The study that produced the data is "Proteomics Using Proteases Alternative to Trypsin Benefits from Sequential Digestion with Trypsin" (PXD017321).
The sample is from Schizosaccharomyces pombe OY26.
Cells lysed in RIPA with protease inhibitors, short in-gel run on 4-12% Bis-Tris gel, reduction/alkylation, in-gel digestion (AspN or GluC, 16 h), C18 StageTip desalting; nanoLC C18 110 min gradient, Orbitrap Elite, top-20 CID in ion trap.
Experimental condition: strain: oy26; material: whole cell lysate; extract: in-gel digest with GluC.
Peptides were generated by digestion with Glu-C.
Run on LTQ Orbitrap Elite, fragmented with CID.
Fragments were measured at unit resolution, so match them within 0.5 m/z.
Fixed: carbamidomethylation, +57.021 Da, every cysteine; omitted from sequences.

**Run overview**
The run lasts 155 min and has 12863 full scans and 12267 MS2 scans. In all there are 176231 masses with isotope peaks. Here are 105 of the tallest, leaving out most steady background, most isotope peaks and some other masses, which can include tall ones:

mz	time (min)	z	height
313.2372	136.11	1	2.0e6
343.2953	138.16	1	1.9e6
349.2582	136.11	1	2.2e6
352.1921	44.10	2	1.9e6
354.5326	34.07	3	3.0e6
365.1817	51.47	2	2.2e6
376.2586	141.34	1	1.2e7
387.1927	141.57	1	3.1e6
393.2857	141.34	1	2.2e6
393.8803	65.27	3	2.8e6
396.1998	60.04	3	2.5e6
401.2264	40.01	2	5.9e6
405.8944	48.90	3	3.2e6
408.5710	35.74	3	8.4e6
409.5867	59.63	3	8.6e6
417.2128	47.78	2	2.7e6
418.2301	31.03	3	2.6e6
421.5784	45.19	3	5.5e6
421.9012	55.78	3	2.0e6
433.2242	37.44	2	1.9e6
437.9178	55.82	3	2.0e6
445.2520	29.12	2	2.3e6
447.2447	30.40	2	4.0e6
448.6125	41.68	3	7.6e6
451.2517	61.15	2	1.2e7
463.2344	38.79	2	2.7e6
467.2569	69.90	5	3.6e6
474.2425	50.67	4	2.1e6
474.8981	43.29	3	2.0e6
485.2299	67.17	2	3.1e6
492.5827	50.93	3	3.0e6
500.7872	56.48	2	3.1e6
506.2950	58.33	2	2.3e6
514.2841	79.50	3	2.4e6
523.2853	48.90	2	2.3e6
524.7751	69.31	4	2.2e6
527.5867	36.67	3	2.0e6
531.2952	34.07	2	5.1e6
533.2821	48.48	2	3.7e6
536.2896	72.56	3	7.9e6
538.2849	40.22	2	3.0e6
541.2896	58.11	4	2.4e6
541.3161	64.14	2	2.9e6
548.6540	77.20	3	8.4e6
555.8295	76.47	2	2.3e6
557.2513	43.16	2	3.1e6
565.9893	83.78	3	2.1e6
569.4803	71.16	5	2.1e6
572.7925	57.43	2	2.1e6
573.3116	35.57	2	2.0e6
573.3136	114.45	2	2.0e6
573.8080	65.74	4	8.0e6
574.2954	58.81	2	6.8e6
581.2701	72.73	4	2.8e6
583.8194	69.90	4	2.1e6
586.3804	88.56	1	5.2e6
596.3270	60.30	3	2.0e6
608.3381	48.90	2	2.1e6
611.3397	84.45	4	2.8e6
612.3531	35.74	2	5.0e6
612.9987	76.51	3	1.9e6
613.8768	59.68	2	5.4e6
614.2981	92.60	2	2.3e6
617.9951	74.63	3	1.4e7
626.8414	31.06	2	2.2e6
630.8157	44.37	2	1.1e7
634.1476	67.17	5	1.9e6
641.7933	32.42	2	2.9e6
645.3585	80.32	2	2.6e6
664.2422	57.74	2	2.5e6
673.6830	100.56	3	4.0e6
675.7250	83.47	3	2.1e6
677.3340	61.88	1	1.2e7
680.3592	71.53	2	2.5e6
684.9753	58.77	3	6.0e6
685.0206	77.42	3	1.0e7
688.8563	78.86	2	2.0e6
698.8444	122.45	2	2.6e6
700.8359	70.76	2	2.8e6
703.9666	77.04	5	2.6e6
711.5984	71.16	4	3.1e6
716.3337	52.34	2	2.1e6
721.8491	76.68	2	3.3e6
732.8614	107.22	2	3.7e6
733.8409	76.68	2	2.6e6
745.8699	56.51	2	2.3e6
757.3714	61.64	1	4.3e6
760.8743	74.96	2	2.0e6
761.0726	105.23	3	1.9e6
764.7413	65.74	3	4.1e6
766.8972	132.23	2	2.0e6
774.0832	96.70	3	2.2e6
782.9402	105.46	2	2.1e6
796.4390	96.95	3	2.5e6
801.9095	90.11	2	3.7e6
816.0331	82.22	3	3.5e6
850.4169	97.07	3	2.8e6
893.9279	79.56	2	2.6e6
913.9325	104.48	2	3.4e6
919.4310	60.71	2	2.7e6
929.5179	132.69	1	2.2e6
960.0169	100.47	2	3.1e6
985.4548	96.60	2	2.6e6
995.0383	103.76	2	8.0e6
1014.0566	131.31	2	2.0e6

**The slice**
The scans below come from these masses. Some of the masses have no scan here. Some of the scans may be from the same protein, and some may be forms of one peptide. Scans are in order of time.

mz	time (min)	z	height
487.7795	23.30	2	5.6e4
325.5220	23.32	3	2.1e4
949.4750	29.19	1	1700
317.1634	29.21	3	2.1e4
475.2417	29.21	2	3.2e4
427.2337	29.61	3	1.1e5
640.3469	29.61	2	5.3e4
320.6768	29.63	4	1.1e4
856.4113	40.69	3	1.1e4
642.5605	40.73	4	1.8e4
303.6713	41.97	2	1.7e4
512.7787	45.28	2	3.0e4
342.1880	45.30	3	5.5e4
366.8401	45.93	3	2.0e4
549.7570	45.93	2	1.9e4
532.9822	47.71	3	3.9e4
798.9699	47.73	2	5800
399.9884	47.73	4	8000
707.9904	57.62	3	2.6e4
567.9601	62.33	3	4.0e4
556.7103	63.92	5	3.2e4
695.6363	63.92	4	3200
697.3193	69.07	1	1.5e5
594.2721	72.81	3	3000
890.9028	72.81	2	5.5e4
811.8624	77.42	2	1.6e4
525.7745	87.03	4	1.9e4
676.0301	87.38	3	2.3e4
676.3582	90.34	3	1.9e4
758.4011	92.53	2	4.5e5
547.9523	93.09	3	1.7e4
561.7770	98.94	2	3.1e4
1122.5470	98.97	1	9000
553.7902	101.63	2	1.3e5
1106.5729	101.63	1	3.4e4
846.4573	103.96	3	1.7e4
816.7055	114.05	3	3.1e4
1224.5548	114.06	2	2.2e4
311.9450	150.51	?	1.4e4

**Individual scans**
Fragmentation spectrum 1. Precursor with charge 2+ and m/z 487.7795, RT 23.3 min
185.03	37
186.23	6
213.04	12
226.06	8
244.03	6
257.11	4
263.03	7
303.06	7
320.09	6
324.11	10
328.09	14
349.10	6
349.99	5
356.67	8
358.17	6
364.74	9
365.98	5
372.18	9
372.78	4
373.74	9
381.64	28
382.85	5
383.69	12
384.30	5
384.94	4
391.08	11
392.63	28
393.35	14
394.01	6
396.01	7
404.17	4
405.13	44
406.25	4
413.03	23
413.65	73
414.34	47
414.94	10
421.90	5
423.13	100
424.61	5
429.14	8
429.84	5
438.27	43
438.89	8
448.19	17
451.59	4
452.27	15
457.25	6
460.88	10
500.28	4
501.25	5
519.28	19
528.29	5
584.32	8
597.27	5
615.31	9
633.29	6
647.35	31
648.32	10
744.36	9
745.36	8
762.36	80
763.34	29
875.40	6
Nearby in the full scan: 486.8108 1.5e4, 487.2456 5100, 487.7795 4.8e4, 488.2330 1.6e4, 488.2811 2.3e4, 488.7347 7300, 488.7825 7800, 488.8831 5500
Hits:
  VIDKKKDE: high
Fragment assignments: {"y2": 263.03, "y3": 391.08, "y4": 519.28, "y5": 647.35, "y5 2+": 324.11, "y6": 762.36, "y6 2+": 381.64, "y7": 875.40, "y7 2+": 438.27, "b2": 213.04, "b3": 328.09, "b5": 584.32, "b6 2+": 356.67, "b7 2+": 414.34, "y4-H2O": 501.25, "y6-H2O": 744.36, "a2": 185.03, "y5 isotope": 648.32, "y6 isotope": 763.34}

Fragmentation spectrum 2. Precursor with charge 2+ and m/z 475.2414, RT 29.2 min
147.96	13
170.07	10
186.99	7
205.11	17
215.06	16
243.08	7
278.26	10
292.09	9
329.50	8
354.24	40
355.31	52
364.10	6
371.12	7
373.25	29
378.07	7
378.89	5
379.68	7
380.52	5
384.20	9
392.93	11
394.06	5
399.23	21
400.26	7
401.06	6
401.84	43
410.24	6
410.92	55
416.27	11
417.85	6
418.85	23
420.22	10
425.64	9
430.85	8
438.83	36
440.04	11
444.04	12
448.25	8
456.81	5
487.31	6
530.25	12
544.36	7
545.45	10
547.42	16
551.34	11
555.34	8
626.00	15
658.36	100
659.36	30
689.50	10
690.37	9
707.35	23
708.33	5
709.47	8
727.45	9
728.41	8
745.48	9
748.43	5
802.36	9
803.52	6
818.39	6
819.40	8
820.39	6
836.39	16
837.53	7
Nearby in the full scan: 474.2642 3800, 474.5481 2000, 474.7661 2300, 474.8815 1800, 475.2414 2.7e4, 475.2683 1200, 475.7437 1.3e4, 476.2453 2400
Hits:
  IERMKSGE: high
Fragment assignments: {"y1": 147.96, "y2": 205.11, "y3": 292.09, "y4": 420.22, "y5": 551.34, "y6": 707.35, "y6 2+": 354.24, "y7": 836.39, "y7 2+": 418.85, "b2": 243.08, "b3": 399.23, "b4": 530.25, "b5": 658.36, "b6": 745.48, "b6 2+": 373.25, "b7": 802.36, "b7 2+": 401.84, "y2-H2O": 186.99, "y7-H2O": 818.39, "y7-NH3": 819.40, "b6-H2O": 727.45, "a2": 215.06, "b3 isotope": 400.26, "b5 isotope": 659.36, "y6 isotope": 708.33, "y7 isotope": 837.53}

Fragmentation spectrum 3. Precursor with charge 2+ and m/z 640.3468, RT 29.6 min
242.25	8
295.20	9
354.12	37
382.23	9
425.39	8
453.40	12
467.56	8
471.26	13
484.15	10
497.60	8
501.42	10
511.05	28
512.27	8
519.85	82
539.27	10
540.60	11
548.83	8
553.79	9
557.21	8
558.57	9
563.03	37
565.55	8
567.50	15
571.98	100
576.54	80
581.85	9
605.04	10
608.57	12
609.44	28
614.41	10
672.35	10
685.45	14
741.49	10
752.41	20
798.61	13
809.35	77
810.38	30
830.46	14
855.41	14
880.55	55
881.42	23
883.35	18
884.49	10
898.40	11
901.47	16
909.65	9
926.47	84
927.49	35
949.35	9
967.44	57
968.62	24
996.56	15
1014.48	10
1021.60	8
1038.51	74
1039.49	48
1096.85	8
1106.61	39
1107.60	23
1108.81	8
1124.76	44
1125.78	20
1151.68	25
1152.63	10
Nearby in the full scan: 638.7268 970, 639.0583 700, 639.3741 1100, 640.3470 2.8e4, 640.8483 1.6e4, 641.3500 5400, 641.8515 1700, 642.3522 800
Hits:
  KLASAGGRGGAPTH: high
Fragment assignments: {"y3": 354.12, "y4": 425.39, "y6": 539.27, "y8": 752.41, "y9": 809.35, "y10": 880.55, "y11": 967.44, "y12": 1038.51, "y12 2+": 519.85, "y13": 1151.68, "y13 2+": 576.54, "b2": 242.25, "b5": 471.26, "b8": 741.49, "b9": 798.61, "b10": 855.41, "b11": 926.47, "b13": 1124.76, "b13 2+": 563.03, "b3-H2O": 295.20, "b4-H2O": 382.23, "b5-H2O": 453.40, "b13-H2O": 1106.61, "a7": 557.21, "y9 isotope": 810.38, "y10 isotope": 881.42, "b11 isotope": 927.49, "y11 isotope": 968.62, "y12 isotope": 1039.49, "b13 isotope": 1125.78, "y13 isotope": 1152.63}

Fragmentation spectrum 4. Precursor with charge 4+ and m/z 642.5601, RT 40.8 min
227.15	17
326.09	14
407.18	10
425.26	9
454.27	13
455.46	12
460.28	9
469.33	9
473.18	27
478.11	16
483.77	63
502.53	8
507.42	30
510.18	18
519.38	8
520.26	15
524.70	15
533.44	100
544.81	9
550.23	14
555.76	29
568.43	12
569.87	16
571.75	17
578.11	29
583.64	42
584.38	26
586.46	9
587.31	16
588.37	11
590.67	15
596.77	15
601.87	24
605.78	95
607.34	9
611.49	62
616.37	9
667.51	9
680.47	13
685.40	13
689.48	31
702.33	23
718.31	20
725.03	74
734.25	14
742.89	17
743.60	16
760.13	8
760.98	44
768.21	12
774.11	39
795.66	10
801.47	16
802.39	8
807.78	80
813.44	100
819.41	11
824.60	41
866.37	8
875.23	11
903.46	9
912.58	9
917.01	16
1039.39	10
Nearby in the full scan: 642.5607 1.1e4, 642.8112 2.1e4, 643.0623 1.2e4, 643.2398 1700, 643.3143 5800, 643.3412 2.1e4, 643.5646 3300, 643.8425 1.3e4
Hits:
  RQQHDASNQPSQAAQTTINKNTE: high
Fragment assignments: {"y7": 819.41, "b4": 550.23, "b8 2+": 469.33, "b9 2+": 533.44, "b12 2+": 689.48, "b13 2+": 725.03, "b13 3+": 483.77, "b14 3+": 507.42, "b15 2+": 824.60, "b16 2+": 875.23, "b16 3+": 583.64, "b21 3+": 774.11, "b22 3+": 807.78, "y8-NH3": 903.46, "b12-H2O 2+": 680.47, "y6 or b6-H2O": 718.31}

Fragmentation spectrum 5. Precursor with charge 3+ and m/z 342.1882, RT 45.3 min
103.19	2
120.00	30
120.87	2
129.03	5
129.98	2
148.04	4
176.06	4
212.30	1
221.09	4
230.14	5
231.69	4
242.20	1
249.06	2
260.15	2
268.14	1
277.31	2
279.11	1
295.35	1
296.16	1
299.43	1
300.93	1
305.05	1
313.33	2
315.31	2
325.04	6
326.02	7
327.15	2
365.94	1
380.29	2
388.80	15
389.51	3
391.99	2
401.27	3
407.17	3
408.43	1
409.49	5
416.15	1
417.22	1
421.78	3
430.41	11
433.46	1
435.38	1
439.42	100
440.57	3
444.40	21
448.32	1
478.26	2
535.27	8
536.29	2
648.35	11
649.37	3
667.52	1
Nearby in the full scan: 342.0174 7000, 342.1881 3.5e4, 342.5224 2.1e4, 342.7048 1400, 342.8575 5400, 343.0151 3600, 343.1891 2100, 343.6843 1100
Hits:
  FTKLGAKME: high
Fragment assignments: {"y1": 148.04, "y3": 407.17, "y4": 478.26, "y5": 535.27, "y6": 648.35, "y7 2+": 388.80, "b2": 249.06, "a2": 221.09, "b8-H2O 2+ or y8-H2O 2+": 430.41, "y8 2+ or b8 2+": 439.42, "imm(F)": 120.00, "y5 isotope": 536.29, "y6 isotope": 649.37}

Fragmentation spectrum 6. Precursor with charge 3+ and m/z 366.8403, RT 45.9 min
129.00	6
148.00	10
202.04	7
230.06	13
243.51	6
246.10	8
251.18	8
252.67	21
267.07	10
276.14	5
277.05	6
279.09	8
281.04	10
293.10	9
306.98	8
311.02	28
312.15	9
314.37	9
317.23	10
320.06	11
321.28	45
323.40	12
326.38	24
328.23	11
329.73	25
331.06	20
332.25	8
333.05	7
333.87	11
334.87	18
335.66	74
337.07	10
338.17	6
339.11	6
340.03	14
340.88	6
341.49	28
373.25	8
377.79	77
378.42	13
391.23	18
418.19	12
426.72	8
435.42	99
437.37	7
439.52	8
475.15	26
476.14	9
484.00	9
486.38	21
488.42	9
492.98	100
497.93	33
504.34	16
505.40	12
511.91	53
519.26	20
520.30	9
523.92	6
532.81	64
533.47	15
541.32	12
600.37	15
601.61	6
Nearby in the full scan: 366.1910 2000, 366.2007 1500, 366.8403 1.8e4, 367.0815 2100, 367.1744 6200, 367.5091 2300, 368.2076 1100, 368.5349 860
Hits:
  NDDLHLDKE: high
Fragment assignments: {"y1": 148.00, "y2": 276.14, "y3": 391.23, "y4": 504.34, "y4 2+": 252.67, "y5 2+": 321.28, "y6 2+": 377.79, "y7 2+": 435.42, "y8 2+": 492.98, "b2": 230.06, "y3-H2O": 373.25, "a2": 202.04, "a3": 317.23}

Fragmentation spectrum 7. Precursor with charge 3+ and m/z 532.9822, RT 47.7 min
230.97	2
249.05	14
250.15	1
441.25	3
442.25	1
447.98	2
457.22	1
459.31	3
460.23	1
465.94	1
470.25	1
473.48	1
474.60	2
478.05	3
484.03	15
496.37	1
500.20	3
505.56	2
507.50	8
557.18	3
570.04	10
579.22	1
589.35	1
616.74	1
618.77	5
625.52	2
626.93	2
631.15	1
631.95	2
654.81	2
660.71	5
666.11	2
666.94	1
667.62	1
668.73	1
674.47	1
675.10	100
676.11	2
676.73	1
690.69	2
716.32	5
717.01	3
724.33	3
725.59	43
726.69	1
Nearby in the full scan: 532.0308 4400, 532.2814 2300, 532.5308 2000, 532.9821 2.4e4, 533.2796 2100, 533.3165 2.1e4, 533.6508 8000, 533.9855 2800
Hits:
  AKKLAKANLAEPITE: high
Fragment assignments: {"y2": 249.05, "y4": 459.31, "b10 2+": 505.56, "b13 2+": 675.10, "b14 2+": 725.59, "b14 3+": 484.03, "b11 2+ or y11-H2O 2+": 570.04, "y4 isotope": 460.23}

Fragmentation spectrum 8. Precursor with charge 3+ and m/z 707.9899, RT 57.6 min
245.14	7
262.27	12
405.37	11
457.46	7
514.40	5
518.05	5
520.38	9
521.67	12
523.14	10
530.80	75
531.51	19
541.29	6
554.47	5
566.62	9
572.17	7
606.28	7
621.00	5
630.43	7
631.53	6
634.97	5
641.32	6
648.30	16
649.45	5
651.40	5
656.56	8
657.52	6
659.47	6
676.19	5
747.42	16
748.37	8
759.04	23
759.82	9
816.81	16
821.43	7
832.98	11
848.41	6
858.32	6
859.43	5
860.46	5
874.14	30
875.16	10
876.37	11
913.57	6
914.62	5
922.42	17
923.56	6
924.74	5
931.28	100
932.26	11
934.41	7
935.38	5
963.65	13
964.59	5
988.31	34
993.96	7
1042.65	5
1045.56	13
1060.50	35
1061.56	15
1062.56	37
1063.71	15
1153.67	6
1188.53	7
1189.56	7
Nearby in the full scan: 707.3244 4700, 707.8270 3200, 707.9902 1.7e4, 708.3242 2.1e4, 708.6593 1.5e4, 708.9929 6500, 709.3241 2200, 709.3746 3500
Hits:
  FNNDDSKIGAPSEVQDEKE: high
Fragment assignments: {"y3": 405.37, "y4": 520.38, "y5": 648.30, "y6": 747.42, "y7": 876.37, "y8": 963.65, "y9": 1060.50, "y9 2+": 530.80, "y10 2+": 566.62, "y11": 1188.53, "y12 2+": 651.40, "y14 2+": 759.04, "y15 2+": 816.81, "y16 2+": 874.14, "y17 2+": 931.28, "b2": 262.27, "b5": 606.28, "b7": 821.43, "b8": 934.41, "b10": 1062.56, "y5-H2O": 630.43, "b2-NH3": 245.14, "b10-NH3": 1045.56, "y18 2+ or b18 2+": 988.31, "y5 isotope": 649.45, "y6 isotope": 748.37, "b8 isotope": 935.38, "y8 isotope": 964.59, "y9 isotope": 1061.56, "b10 isotope": 1063.71}

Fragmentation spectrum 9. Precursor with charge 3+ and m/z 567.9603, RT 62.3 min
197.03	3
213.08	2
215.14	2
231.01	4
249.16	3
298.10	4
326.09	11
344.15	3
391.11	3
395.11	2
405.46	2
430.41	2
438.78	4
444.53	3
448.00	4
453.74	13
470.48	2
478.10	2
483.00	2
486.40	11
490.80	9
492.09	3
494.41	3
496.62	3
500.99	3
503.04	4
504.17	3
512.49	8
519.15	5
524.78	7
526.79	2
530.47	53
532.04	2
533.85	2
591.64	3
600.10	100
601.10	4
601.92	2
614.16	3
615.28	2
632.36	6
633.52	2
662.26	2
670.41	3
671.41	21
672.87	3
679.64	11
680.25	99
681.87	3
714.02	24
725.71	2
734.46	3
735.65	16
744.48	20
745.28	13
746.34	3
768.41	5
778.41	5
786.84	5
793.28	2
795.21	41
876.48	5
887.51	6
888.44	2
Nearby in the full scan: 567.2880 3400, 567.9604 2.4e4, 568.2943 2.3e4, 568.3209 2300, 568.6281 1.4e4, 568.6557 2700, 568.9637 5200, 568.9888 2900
Hits:
  [Acetyl]-ATECPPKMILRKSE: high
Fragment assignments: {"y5": 632.36, "y7": 876.48, "y7 2+": 438.78, "y10 2+": 600.10, "y11 2+": 679.64, "y11 3+": 453.74, "y12 2+": 744.48, "y13 2+": 795.21, "y13 3+": 530.47, "b2": 215.14, "b3": 344.15, "b12 2+": 734.46, "y12-H2O 3+": 490.80, "b2-H2O": 197.03, "b3-H2O": 326.09, "y12-H2O 2+ or y12-NH3 2+": 735.65, "y5 isotope": 633.52}

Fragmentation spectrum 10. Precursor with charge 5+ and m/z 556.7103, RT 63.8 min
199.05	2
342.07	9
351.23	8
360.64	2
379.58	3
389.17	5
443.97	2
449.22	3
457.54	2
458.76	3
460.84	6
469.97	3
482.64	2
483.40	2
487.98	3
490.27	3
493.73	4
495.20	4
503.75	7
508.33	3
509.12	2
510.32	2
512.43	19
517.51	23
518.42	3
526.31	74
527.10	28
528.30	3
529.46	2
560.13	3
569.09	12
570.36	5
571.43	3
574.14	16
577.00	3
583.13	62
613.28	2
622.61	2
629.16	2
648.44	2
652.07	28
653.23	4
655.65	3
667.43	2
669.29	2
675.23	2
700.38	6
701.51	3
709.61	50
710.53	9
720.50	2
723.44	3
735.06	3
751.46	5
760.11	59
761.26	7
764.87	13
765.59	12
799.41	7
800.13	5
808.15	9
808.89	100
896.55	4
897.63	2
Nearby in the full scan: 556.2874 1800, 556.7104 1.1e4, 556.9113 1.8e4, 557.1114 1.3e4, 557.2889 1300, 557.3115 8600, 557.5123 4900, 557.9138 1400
Hits:
  RLKSQTISHLPTDYSRPVPSRLVE: high
Fragment assignments: {"y6": 700.38, "y12 2+": 709.61, "y13 2+": 760.11, "y14 2+": 808.89, "b9 2+": 526.31, "b10 2+": 583.13, "y11 2+ or y17 3+": 652.07, "y6 isotope": 701.51}

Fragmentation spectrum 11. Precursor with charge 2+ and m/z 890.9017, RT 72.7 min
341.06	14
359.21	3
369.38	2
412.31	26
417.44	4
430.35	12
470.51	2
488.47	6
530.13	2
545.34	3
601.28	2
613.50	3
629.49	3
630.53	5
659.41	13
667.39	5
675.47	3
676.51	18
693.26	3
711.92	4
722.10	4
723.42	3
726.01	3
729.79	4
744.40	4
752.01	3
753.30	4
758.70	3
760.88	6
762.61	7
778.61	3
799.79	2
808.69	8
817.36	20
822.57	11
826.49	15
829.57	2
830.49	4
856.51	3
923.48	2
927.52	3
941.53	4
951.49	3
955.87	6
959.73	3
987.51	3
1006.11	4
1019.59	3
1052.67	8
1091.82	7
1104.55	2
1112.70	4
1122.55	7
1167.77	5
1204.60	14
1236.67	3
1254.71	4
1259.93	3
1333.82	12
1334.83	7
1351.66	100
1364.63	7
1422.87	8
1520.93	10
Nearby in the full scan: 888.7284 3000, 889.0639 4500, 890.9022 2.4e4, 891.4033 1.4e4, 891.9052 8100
Hits:
  [Acetyl]-SQTAPSDTEYNQRLE: high
Fragment assignments: {"y3": 417.44, "y4": 545.34, "y5": 659.41, "y6": 822.57, "y7": 951.49, "y8": 1052.67, "y9": 1167.77, "y10": 1254.71, "y11": 1351.66, "y11 2+": 676.51, "y12": 1422.87, "y13 2+": 762.61, "y14 2+": 826.49, "b3": 359.21, "b4": 430.35, "b8": 830.49, "b9": 959.73, "b10": 1122.55, "b12": 1364.63, "b13": 1520.93, "y11-H2O": 1333.82, "b3-H2O": 341.06, "b4-H2O": 412.31, "b9-H2O": 941.53, "b10-H2O": 1104.55, "b14 2+ or y14-H2O 2+": 817.36}

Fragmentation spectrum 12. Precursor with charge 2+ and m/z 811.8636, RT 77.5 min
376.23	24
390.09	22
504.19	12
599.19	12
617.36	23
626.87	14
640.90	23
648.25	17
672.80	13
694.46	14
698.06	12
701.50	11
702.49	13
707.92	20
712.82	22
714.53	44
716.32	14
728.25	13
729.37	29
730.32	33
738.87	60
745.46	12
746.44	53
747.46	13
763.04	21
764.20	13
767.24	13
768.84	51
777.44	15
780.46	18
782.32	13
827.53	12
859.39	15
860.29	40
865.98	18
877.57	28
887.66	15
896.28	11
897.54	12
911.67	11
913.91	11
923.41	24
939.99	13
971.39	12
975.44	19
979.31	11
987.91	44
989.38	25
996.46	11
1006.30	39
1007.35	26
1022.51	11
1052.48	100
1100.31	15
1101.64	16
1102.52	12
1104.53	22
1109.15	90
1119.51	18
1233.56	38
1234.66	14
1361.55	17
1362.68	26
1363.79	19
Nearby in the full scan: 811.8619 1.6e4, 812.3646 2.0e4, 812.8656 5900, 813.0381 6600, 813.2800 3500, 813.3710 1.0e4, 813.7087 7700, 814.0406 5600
Hits:
  FLDQLENDEEKNE: high
Fragment assignments: {"y3": 390.09, "y5": 648.25, "y7": 877.57, "y8": 1006.30, "y9": 1119.51, "y11": 1362.68, "b3": 376.23, "b4": 504.19, "b5": 617.36, "b6": 746.44, "b7": 860.29, "b8": 975.44, "b9": 1104.53, "b10": 1233.56, "b11": 1361.55, "y7-H2O": 859.39, "y8-NH3": 989.38, "b6 isotope": 747.46, "y8 isotope": 1007.35, "b10 isotope": 1234.66, "y11 isotope": 1363.79}

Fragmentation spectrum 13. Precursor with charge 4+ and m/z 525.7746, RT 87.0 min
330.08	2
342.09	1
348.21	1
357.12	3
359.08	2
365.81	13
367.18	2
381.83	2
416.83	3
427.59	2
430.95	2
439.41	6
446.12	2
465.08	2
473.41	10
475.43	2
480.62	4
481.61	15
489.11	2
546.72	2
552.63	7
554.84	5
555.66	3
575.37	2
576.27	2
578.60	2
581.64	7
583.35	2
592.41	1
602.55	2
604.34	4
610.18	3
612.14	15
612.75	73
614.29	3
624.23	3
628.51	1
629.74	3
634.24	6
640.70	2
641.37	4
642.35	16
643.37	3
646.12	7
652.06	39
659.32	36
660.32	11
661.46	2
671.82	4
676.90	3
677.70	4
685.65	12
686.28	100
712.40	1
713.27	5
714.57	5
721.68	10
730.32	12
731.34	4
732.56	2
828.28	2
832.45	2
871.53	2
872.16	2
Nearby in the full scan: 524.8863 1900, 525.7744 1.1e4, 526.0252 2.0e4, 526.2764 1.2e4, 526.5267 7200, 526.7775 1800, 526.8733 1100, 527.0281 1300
Hits:
  KKDLYLALYDFAGRSPNE: high
Fragment assignments: {"y3": 359.08, "y4": 446.12, "y6": 659.32, "y7": 730.32, "y7 2+": 365.81, "b8 2+": 473.41, "b9 2+": 554.84, "b10 2+": 612.75, "b11 2+": 686.28, "b12 2+": 721.68, "b12 3+": 481.61, "b15 2+": 871.53, "b17 3+": 652.06, "y6-NH3": 642.35, "y6-NH3 isotope": 643.37, "y6 isotope": 660.32, "y7 isotope": 731.34}

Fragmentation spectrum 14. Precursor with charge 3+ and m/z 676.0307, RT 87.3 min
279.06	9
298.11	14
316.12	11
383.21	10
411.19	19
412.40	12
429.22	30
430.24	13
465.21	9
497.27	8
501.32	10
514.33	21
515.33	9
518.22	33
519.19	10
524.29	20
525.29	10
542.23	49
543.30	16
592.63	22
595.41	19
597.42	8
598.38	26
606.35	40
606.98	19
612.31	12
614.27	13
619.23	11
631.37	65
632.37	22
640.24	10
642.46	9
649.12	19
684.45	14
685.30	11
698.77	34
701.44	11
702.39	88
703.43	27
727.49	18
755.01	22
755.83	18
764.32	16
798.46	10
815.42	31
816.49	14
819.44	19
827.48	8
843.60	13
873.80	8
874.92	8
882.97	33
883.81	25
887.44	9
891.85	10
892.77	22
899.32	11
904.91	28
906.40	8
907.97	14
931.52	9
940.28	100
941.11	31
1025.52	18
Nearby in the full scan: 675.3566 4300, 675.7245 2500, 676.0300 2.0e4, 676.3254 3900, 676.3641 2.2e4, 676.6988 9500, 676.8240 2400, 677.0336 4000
Hits:
  IVQKEPSGWWLALKNGAE: high
Fragment assignments: {"y5": 518.22, "y6": 631.37, "y7": 702.39, "y8": 815.42, "y15 2+": 843.60, "b5": 598.38, "b9": 1025.52, "b10 2+": 606.35, "b12 2+": 698.77, "b13 2+": 755.01, "b14 2+": 819.44, "b17 2+": 940.28, "y8-NH3": 798.46, "b10-H2O 2+": 597.42, "y5 isotope": 519.19, "y6 isotope": 632.37, "y7 isotope": 703.43, "y8 isotope": 816.49}

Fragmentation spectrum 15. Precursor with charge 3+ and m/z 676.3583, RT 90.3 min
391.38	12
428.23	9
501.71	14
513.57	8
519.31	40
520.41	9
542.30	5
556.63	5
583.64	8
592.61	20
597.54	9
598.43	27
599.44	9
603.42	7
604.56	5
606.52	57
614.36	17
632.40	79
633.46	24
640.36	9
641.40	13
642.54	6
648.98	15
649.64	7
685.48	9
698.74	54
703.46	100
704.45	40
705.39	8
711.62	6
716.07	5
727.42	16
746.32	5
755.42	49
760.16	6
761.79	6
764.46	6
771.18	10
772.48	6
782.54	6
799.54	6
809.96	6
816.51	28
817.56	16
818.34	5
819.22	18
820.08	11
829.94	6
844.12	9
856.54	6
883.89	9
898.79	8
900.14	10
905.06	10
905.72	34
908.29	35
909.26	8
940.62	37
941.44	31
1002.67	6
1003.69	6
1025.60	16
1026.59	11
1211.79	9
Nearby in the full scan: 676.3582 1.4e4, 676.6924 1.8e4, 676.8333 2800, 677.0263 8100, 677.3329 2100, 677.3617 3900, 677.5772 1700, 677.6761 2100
Against scan 14, this peptide measures about 0.98 Da heavier. Recurring here: scan 14's b5, b9, b10 2+, b12 2+, b14 2+ and b17 2+.
Hits:
  IVQKEPSGWWLALKN[Deamidated]GAE: fairly high
Fragment assignments: {"y5": 519.31, "y6": 632.40, "y7": 703.46, "y8": 816.51, "y9": 1002.67, "y9 2+": 501.71, "y15 2+": 844.12, "y16 2+": 908.29, "b5": 598.43, "b7": 782.54, "b9": 1025.60, "b9 2+": 513.57, "b10": 1211.79, "b10 2+": 606.52, "b12 2+": 698.74, "b14 2+": 819.22, "b16 2+": 905.06, "b17 2+": 940.62, "y7-H2O": 685.48, "y8-NH3": 799.54, "y14-H2O 2+": 771.18, "b7-H2O": 764.46, "b10-H2O 2+": 597.54, "y6-H2O or y11-H2O 2+": 614.36, "y5 isotope": 520.41, "b5 isotope": 599.44, "y6 isotope": 633.46, "y7 isotope": 704.45, "y8 isotope": 817.56, "b9 isotope": 1026.59}

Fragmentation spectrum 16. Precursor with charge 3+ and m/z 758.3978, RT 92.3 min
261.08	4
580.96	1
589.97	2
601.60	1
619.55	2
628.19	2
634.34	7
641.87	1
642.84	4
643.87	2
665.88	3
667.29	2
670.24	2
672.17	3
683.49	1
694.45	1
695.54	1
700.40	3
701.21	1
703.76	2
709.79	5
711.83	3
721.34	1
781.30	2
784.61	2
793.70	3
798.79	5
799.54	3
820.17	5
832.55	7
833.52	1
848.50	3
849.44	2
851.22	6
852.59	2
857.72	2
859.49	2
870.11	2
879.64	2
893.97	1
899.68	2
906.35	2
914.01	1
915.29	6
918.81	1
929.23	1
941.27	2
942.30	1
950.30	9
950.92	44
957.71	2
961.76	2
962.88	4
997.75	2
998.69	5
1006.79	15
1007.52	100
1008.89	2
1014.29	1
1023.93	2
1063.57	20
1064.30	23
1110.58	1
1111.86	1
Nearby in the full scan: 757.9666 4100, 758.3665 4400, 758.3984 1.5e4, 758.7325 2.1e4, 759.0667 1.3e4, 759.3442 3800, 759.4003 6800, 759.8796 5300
Hits:
  ILKRDASWTNVDVSN[Deamidated]GAAILE: fairly high
Fragment assignments: {"y2": 261.08, "b11 2+": 642.84, "b12 2+": 700.40, "b14 2+": 793.70, "b15 2+": 851.22, "b17 2+": 915.29, "b18 2+": 950.92, "b19 2+": 1007.52, "b20 2+": 1063.57, "y7-H2O": 670.24}

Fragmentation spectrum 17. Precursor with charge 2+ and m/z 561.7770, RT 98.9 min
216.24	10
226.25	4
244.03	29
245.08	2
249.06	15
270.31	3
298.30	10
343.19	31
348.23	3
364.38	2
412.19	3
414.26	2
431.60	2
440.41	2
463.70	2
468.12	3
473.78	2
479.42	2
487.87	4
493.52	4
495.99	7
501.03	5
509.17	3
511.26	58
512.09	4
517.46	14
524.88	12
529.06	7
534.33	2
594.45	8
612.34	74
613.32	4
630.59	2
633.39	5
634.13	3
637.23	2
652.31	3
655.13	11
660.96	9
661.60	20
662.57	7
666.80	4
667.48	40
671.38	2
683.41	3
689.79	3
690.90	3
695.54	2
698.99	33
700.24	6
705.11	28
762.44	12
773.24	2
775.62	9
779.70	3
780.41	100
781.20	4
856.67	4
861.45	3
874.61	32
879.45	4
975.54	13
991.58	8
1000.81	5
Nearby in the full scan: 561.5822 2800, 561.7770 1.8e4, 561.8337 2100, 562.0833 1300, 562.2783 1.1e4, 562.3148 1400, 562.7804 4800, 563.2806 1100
Hits:
  GWVPATYVTE: high
Fragment assignments: {"y2": 249.06, "y3": 348.23, "y5": 612.34, "y6": 683.41, "y7": 780.41, "y8": 879.45, "b2": 244.03, "b3": 343.19, "b8": 874.61, "b9": 975.54, "y7-H2O": 762.44, "y8-H2O": 861.45, "b2-H2O": 226.25, "a2": 216.24, "a4": 412.19, "y4 or b5": 511.26, "y5 isotope": 613.32}

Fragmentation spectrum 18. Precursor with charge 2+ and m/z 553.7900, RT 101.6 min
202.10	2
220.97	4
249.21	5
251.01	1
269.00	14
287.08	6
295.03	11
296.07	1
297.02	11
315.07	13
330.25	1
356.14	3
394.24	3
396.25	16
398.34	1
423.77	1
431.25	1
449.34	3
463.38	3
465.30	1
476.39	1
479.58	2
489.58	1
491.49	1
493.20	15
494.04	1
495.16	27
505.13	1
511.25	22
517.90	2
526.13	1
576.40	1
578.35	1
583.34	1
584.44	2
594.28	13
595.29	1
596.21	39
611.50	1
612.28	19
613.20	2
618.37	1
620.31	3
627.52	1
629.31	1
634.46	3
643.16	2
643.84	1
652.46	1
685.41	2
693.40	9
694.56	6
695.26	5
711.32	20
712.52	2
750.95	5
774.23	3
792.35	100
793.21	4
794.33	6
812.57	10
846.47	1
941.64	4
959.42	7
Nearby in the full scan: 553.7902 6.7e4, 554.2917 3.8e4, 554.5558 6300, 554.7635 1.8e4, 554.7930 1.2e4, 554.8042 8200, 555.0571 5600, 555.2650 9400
Hits:
  GGSIPVTVTFE: high
Fragment assignments: {"y2": 295.03, "y3": 396.25, "y4": 495.16, "y5": 596.21, "y6": 695.26, "y7": 792.35, "b4": 315.07, "b6": 511.25, "b7": 612.28, "b8": 711.32, "b9": 812.57, "b10": 959.42, "y7-H2O": 774.23, "b4-H2O": 297.02, "b5-H2O": 394.24, "b6-H2O": 493.20, "b7-H2O": 594.28, "b8-H2O": 693.40, "b9-H2O": 794.33, "a4": 287.08, "b6-H2O isotope": 494.04, "b7-H2O isotope": 595.29, "b7 isotope": 613.20, "y7 isotope": 793.21}

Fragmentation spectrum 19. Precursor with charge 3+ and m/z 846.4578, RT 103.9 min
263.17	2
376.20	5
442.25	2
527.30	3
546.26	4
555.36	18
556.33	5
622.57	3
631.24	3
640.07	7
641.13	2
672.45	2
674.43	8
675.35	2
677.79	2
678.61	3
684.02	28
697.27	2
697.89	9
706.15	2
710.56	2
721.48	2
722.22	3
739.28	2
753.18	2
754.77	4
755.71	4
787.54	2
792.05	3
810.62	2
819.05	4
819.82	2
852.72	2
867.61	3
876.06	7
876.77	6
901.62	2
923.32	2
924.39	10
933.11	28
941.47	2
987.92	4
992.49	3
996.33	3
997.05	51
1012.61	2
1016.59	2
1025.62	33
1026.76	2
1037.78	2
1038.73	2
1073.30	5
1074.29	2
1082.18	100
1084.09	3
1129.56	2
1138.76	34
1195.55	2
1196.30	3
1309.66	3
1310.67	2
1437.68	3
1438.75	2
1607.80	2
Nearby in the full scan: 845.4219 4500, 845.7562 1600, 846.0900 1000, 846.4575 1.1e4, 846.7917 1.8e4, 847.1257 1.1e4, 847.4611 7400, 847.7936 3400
Hits:
  ARTLIPSLANKIDDQNLQGILDE: high
Fragment assignments: {"y2": 263.17, "y3": 376.20, "y5": 546.26, "y6": 674.43, "y7": 787.54, "b4": 442.25, "b5": 555.36, "b12 2+": 640.07, "b13 2+": 697.89, "b15 2+": 819.05, "b16 2+": 876.06, "b19 3+": 684.02, "b17-NH3 2+": 924.39, "b5 isotope": 556.33, "y6 isotope": 675.35}

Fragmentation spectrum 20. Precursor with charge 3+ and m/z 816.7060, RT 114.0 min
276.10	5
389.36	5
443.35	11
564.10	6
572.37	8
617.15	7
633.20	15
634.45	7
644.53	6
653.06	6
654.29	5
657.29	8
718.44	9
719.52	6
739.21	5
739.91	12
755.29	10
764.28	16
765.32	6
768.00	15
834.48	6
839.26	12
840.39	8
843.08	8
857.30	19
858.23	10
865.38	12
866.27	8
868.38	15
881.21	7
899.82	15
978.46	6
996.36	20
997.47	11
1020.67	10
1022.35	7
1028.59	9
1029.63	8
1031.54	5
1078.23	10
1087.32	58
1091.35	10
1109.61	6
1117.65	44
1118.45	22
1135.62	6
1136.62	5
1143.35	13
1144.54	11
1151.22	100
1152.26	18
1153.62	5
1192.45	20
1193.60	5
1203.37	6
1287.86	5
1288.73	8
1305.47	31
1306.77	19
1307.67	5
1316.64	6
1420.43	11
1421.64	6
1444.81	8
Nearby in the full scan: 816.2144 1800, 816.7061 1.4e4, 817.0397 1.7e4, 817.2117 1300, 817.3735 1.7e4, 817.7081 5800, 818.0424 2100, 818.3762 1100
Hits:
  LTPTEDSIYDGIDYTMEDLKE: high
Fragment assignments: {"y2": 276.10, "y5": 633.20, "y6": 764.28, "y7": 865.38, "y9": 1143.35, "y9 2+": 572.37, "y19 2+": 1117.65, "b8": 857.30, "b11": 1192.45, "b12": 1305.47, "b13": 1420.43, "b15 2+": 843.08, "b19 2+": 1087.32, "b20 2+": 1151.22, "b8-H2O": 839.26, "b6 or y11 2+": 657.29, "b16-H2O 2+ or b16-NH3 2+": 899.82, "y6 isotope": 765.32, "b8-H2O isotope": 840.39, "b8 isotope": 858.23, "y7 isotope": 866.27, "y9 isotope": 1144.54, "b11 isotope": 1193.60}

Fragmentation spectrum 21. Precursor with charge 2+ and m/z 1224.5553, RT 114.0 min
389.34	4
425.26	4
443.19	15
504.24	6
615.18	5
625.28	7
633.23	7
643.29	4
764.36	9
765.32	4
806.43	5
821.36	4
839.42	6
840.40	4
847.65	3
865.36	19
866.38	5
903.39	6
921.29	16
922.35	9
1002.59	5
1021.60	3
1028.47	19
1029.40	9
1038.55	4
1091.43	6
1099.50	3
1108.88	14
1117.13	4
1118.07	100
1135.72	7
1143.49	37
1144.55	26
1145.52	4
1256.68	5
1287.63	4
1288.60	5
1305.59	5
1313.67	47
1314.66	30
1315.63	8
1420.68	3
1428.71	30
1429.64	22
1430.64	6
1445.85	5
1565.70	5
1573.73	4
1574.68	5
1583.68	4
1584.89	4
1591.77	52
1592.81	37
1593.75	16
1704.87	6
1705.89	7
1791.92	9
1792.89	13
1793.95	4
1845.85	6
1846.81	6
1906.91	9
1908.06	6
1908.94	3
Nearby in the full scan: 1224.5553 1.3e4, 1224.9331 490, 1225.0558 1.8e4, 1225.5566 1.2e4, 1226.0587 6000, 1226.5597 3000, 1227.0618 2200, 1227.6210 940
The same neutral mass as scan 20, at another charge and at about the same time. The peaks in common include that scan's b12, b13, y5, y6, y7 and y9.
Hits:
  LTPTEDSIYDGIDYTMEDLKE: high
Fragment assignments: {"y3": 389.34, "y4": 504.24, "y5": 633.23, "y6": 764.36, "y7": 865.36, "y8": 1028.47, "y9": 1143.49, "y10": 1256.68, "y11": 1313.67, "y12": 1428.71, "y13": 1591.77, "y14": 1704.87, "y15": 1791.92, "y16": 1906.91, "b10": 1135.72, "b12": 1305.59, "b13": 1420.68, "b14": 1583.68, "y13-H2O": 1573.73, "y13-NH3": 1574.68, "y19-H2O 2+": 1108.88, "b8-H2O": 839.42, "b9-H2O": 1002.59, "b12-H2O": 1287.63, "b14-H2O": 1565.70, "y6 isotope": 765.32, "b8-H2O isotope": 840.40, "y7 isotope": 866.38, "y8 isotope": 1029.40, "y9 isotope": 1144.55, "y11 isotope": 1314.66, "y12 isotope": 1429.64, "y13 isotope": 1592.81, "y14 isotope": 1705.89, "y16 isotope": 1908.06}

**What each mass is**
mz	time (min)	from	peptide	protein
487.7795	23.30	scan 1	VIDKKKDE	dug1
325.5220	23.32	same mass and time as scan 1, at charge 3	VIDKKKDE	dug1
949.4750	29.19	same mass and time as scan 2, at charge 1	IERMKSGE	lys1
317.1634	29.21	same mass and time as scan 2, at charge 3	IERMKSGE	lys1
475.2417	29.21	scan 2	IERMKSGE	lys1
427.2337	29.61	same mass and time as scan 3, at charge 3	KLASAGGRGGAPTH	lys1
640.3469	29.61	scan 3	KLASAGGRGGAPTH	lys1
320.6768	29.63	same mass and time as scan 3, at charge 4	KLASAGGRGGAPTH	lys1
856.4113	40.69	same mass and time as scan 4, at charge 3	RQQHDASNQPSQAAQTTINKNTE	SPCC1322.09
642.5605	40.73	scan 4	RQQHDASNQPSQAAQTTINKNTE	SPCC1322.09
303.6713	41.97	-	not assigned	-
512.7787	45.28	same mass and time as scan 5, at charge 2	FTKLGAKME	dug1
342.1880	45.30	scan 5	FTKLGAKME	dug1
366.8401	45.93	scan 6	NDDLHLDKE	ker1
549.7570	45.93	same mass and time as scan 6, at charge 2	NDDLHLDKE	ker1
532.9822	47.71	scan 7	AKKLAKANLAEPITE	SPCC1322.09
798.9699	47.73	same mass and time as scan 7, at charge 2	AKKLAKANLAEPITE	SPCC1322.09
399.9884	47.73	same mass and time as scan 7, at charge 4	AKKLAKANLAEPITE	SPCC1322.09
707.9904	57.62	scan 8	FNNDDSKIGAPSEVQDEKE	SPCC1322.09
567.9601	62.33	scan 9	[Acetyl]-ATECPPKMILRKSE	ker1
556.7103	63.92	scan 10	RLKSQTISHLPTDYSRPVPSRLVE	lys1
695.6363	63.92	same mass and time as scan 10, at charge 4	RLKSQTISHLPTDYSRPVPSRLVE	lys1
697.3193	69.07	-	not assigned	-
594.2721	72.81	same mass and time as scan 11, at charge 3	[Acetyl]-SQTAPSDTEYNQRLE	lys1
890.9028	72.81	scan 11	[Acetyl]-SQTAPSDTEYNQRLE	lys1
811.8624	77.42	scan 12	FLDQLENDEEKNE	SPCC1322.09
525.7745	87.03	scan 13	KKDLYLALYDFAGRSPNE	myo1
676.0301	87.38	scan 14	IVQKEPSGWWLALKNGAE	myo1
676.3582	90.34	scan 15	IVQKEPSGWWLALKN[Deamidated]GAE	myo1
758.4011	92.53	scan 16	ILKRDASWTNVDVSN[Deamidated]GAAILE	lys1
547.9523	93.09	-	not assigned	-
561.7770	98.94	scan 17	GWVPATYVTE	myo1
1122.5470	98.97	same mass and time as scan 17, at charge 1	GWVPATYVTE	myo1
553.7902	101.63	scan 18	GGSIPVTVTFE	dug1
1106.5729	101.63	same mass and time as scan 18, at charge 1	GGSIPVTVTFE	dug1
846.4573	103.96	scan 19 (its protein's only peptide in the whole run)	ARTLIPSLANKIDDQNLQGILDE	rpb4 (rests on one peptide)
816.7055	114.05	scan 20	LTPTEDSIYDGIDYTMEDLKE	dug1
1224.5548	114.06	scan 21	LTPTEDSIYDGIDYTMEDLKE	dug1
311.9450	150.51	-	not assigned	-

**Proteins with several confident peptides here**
- Scans 1, 5, 18, 20 and 21: 4 peptides of Cys-Gly metallodipeptidase dug1 (dug1, Q9P6I2). These scans cover residues 11-18, 53-61, 270-290 and 416-426 of its 476 residues.
- Scans 2, 3, 10, 11 and 16: 5 peptides of L-2-aminoadipate reductase (lys1, P40976). These scans cover residues 2-16, 21-44, 952-959, 1348-1368 and 1406-1419 of its 1419 residues.
- Scans 4, 7, 8 and 12: 4 peptides of Maintenance of telomere capping protein 1 (SPCC1322.09, O94548). These scans cover residues 32-50, 54-66, 87-109 and 281-295 of its 455 residues.
- Scans 6 and 9: 2 peptides of DNA-directed RNA polymerase I subunit rpa14 (ker1, Q9P7P1). These scans cover residues 2-15 and 102-110 of its 147 residues.
- Scans 13, 14, 15 and 17: 3 peptides of Myosin-1 (myo1, Q9Y7Z8). These scans cover residues 1107-1124 and 1135-1162 of its 1217 residues.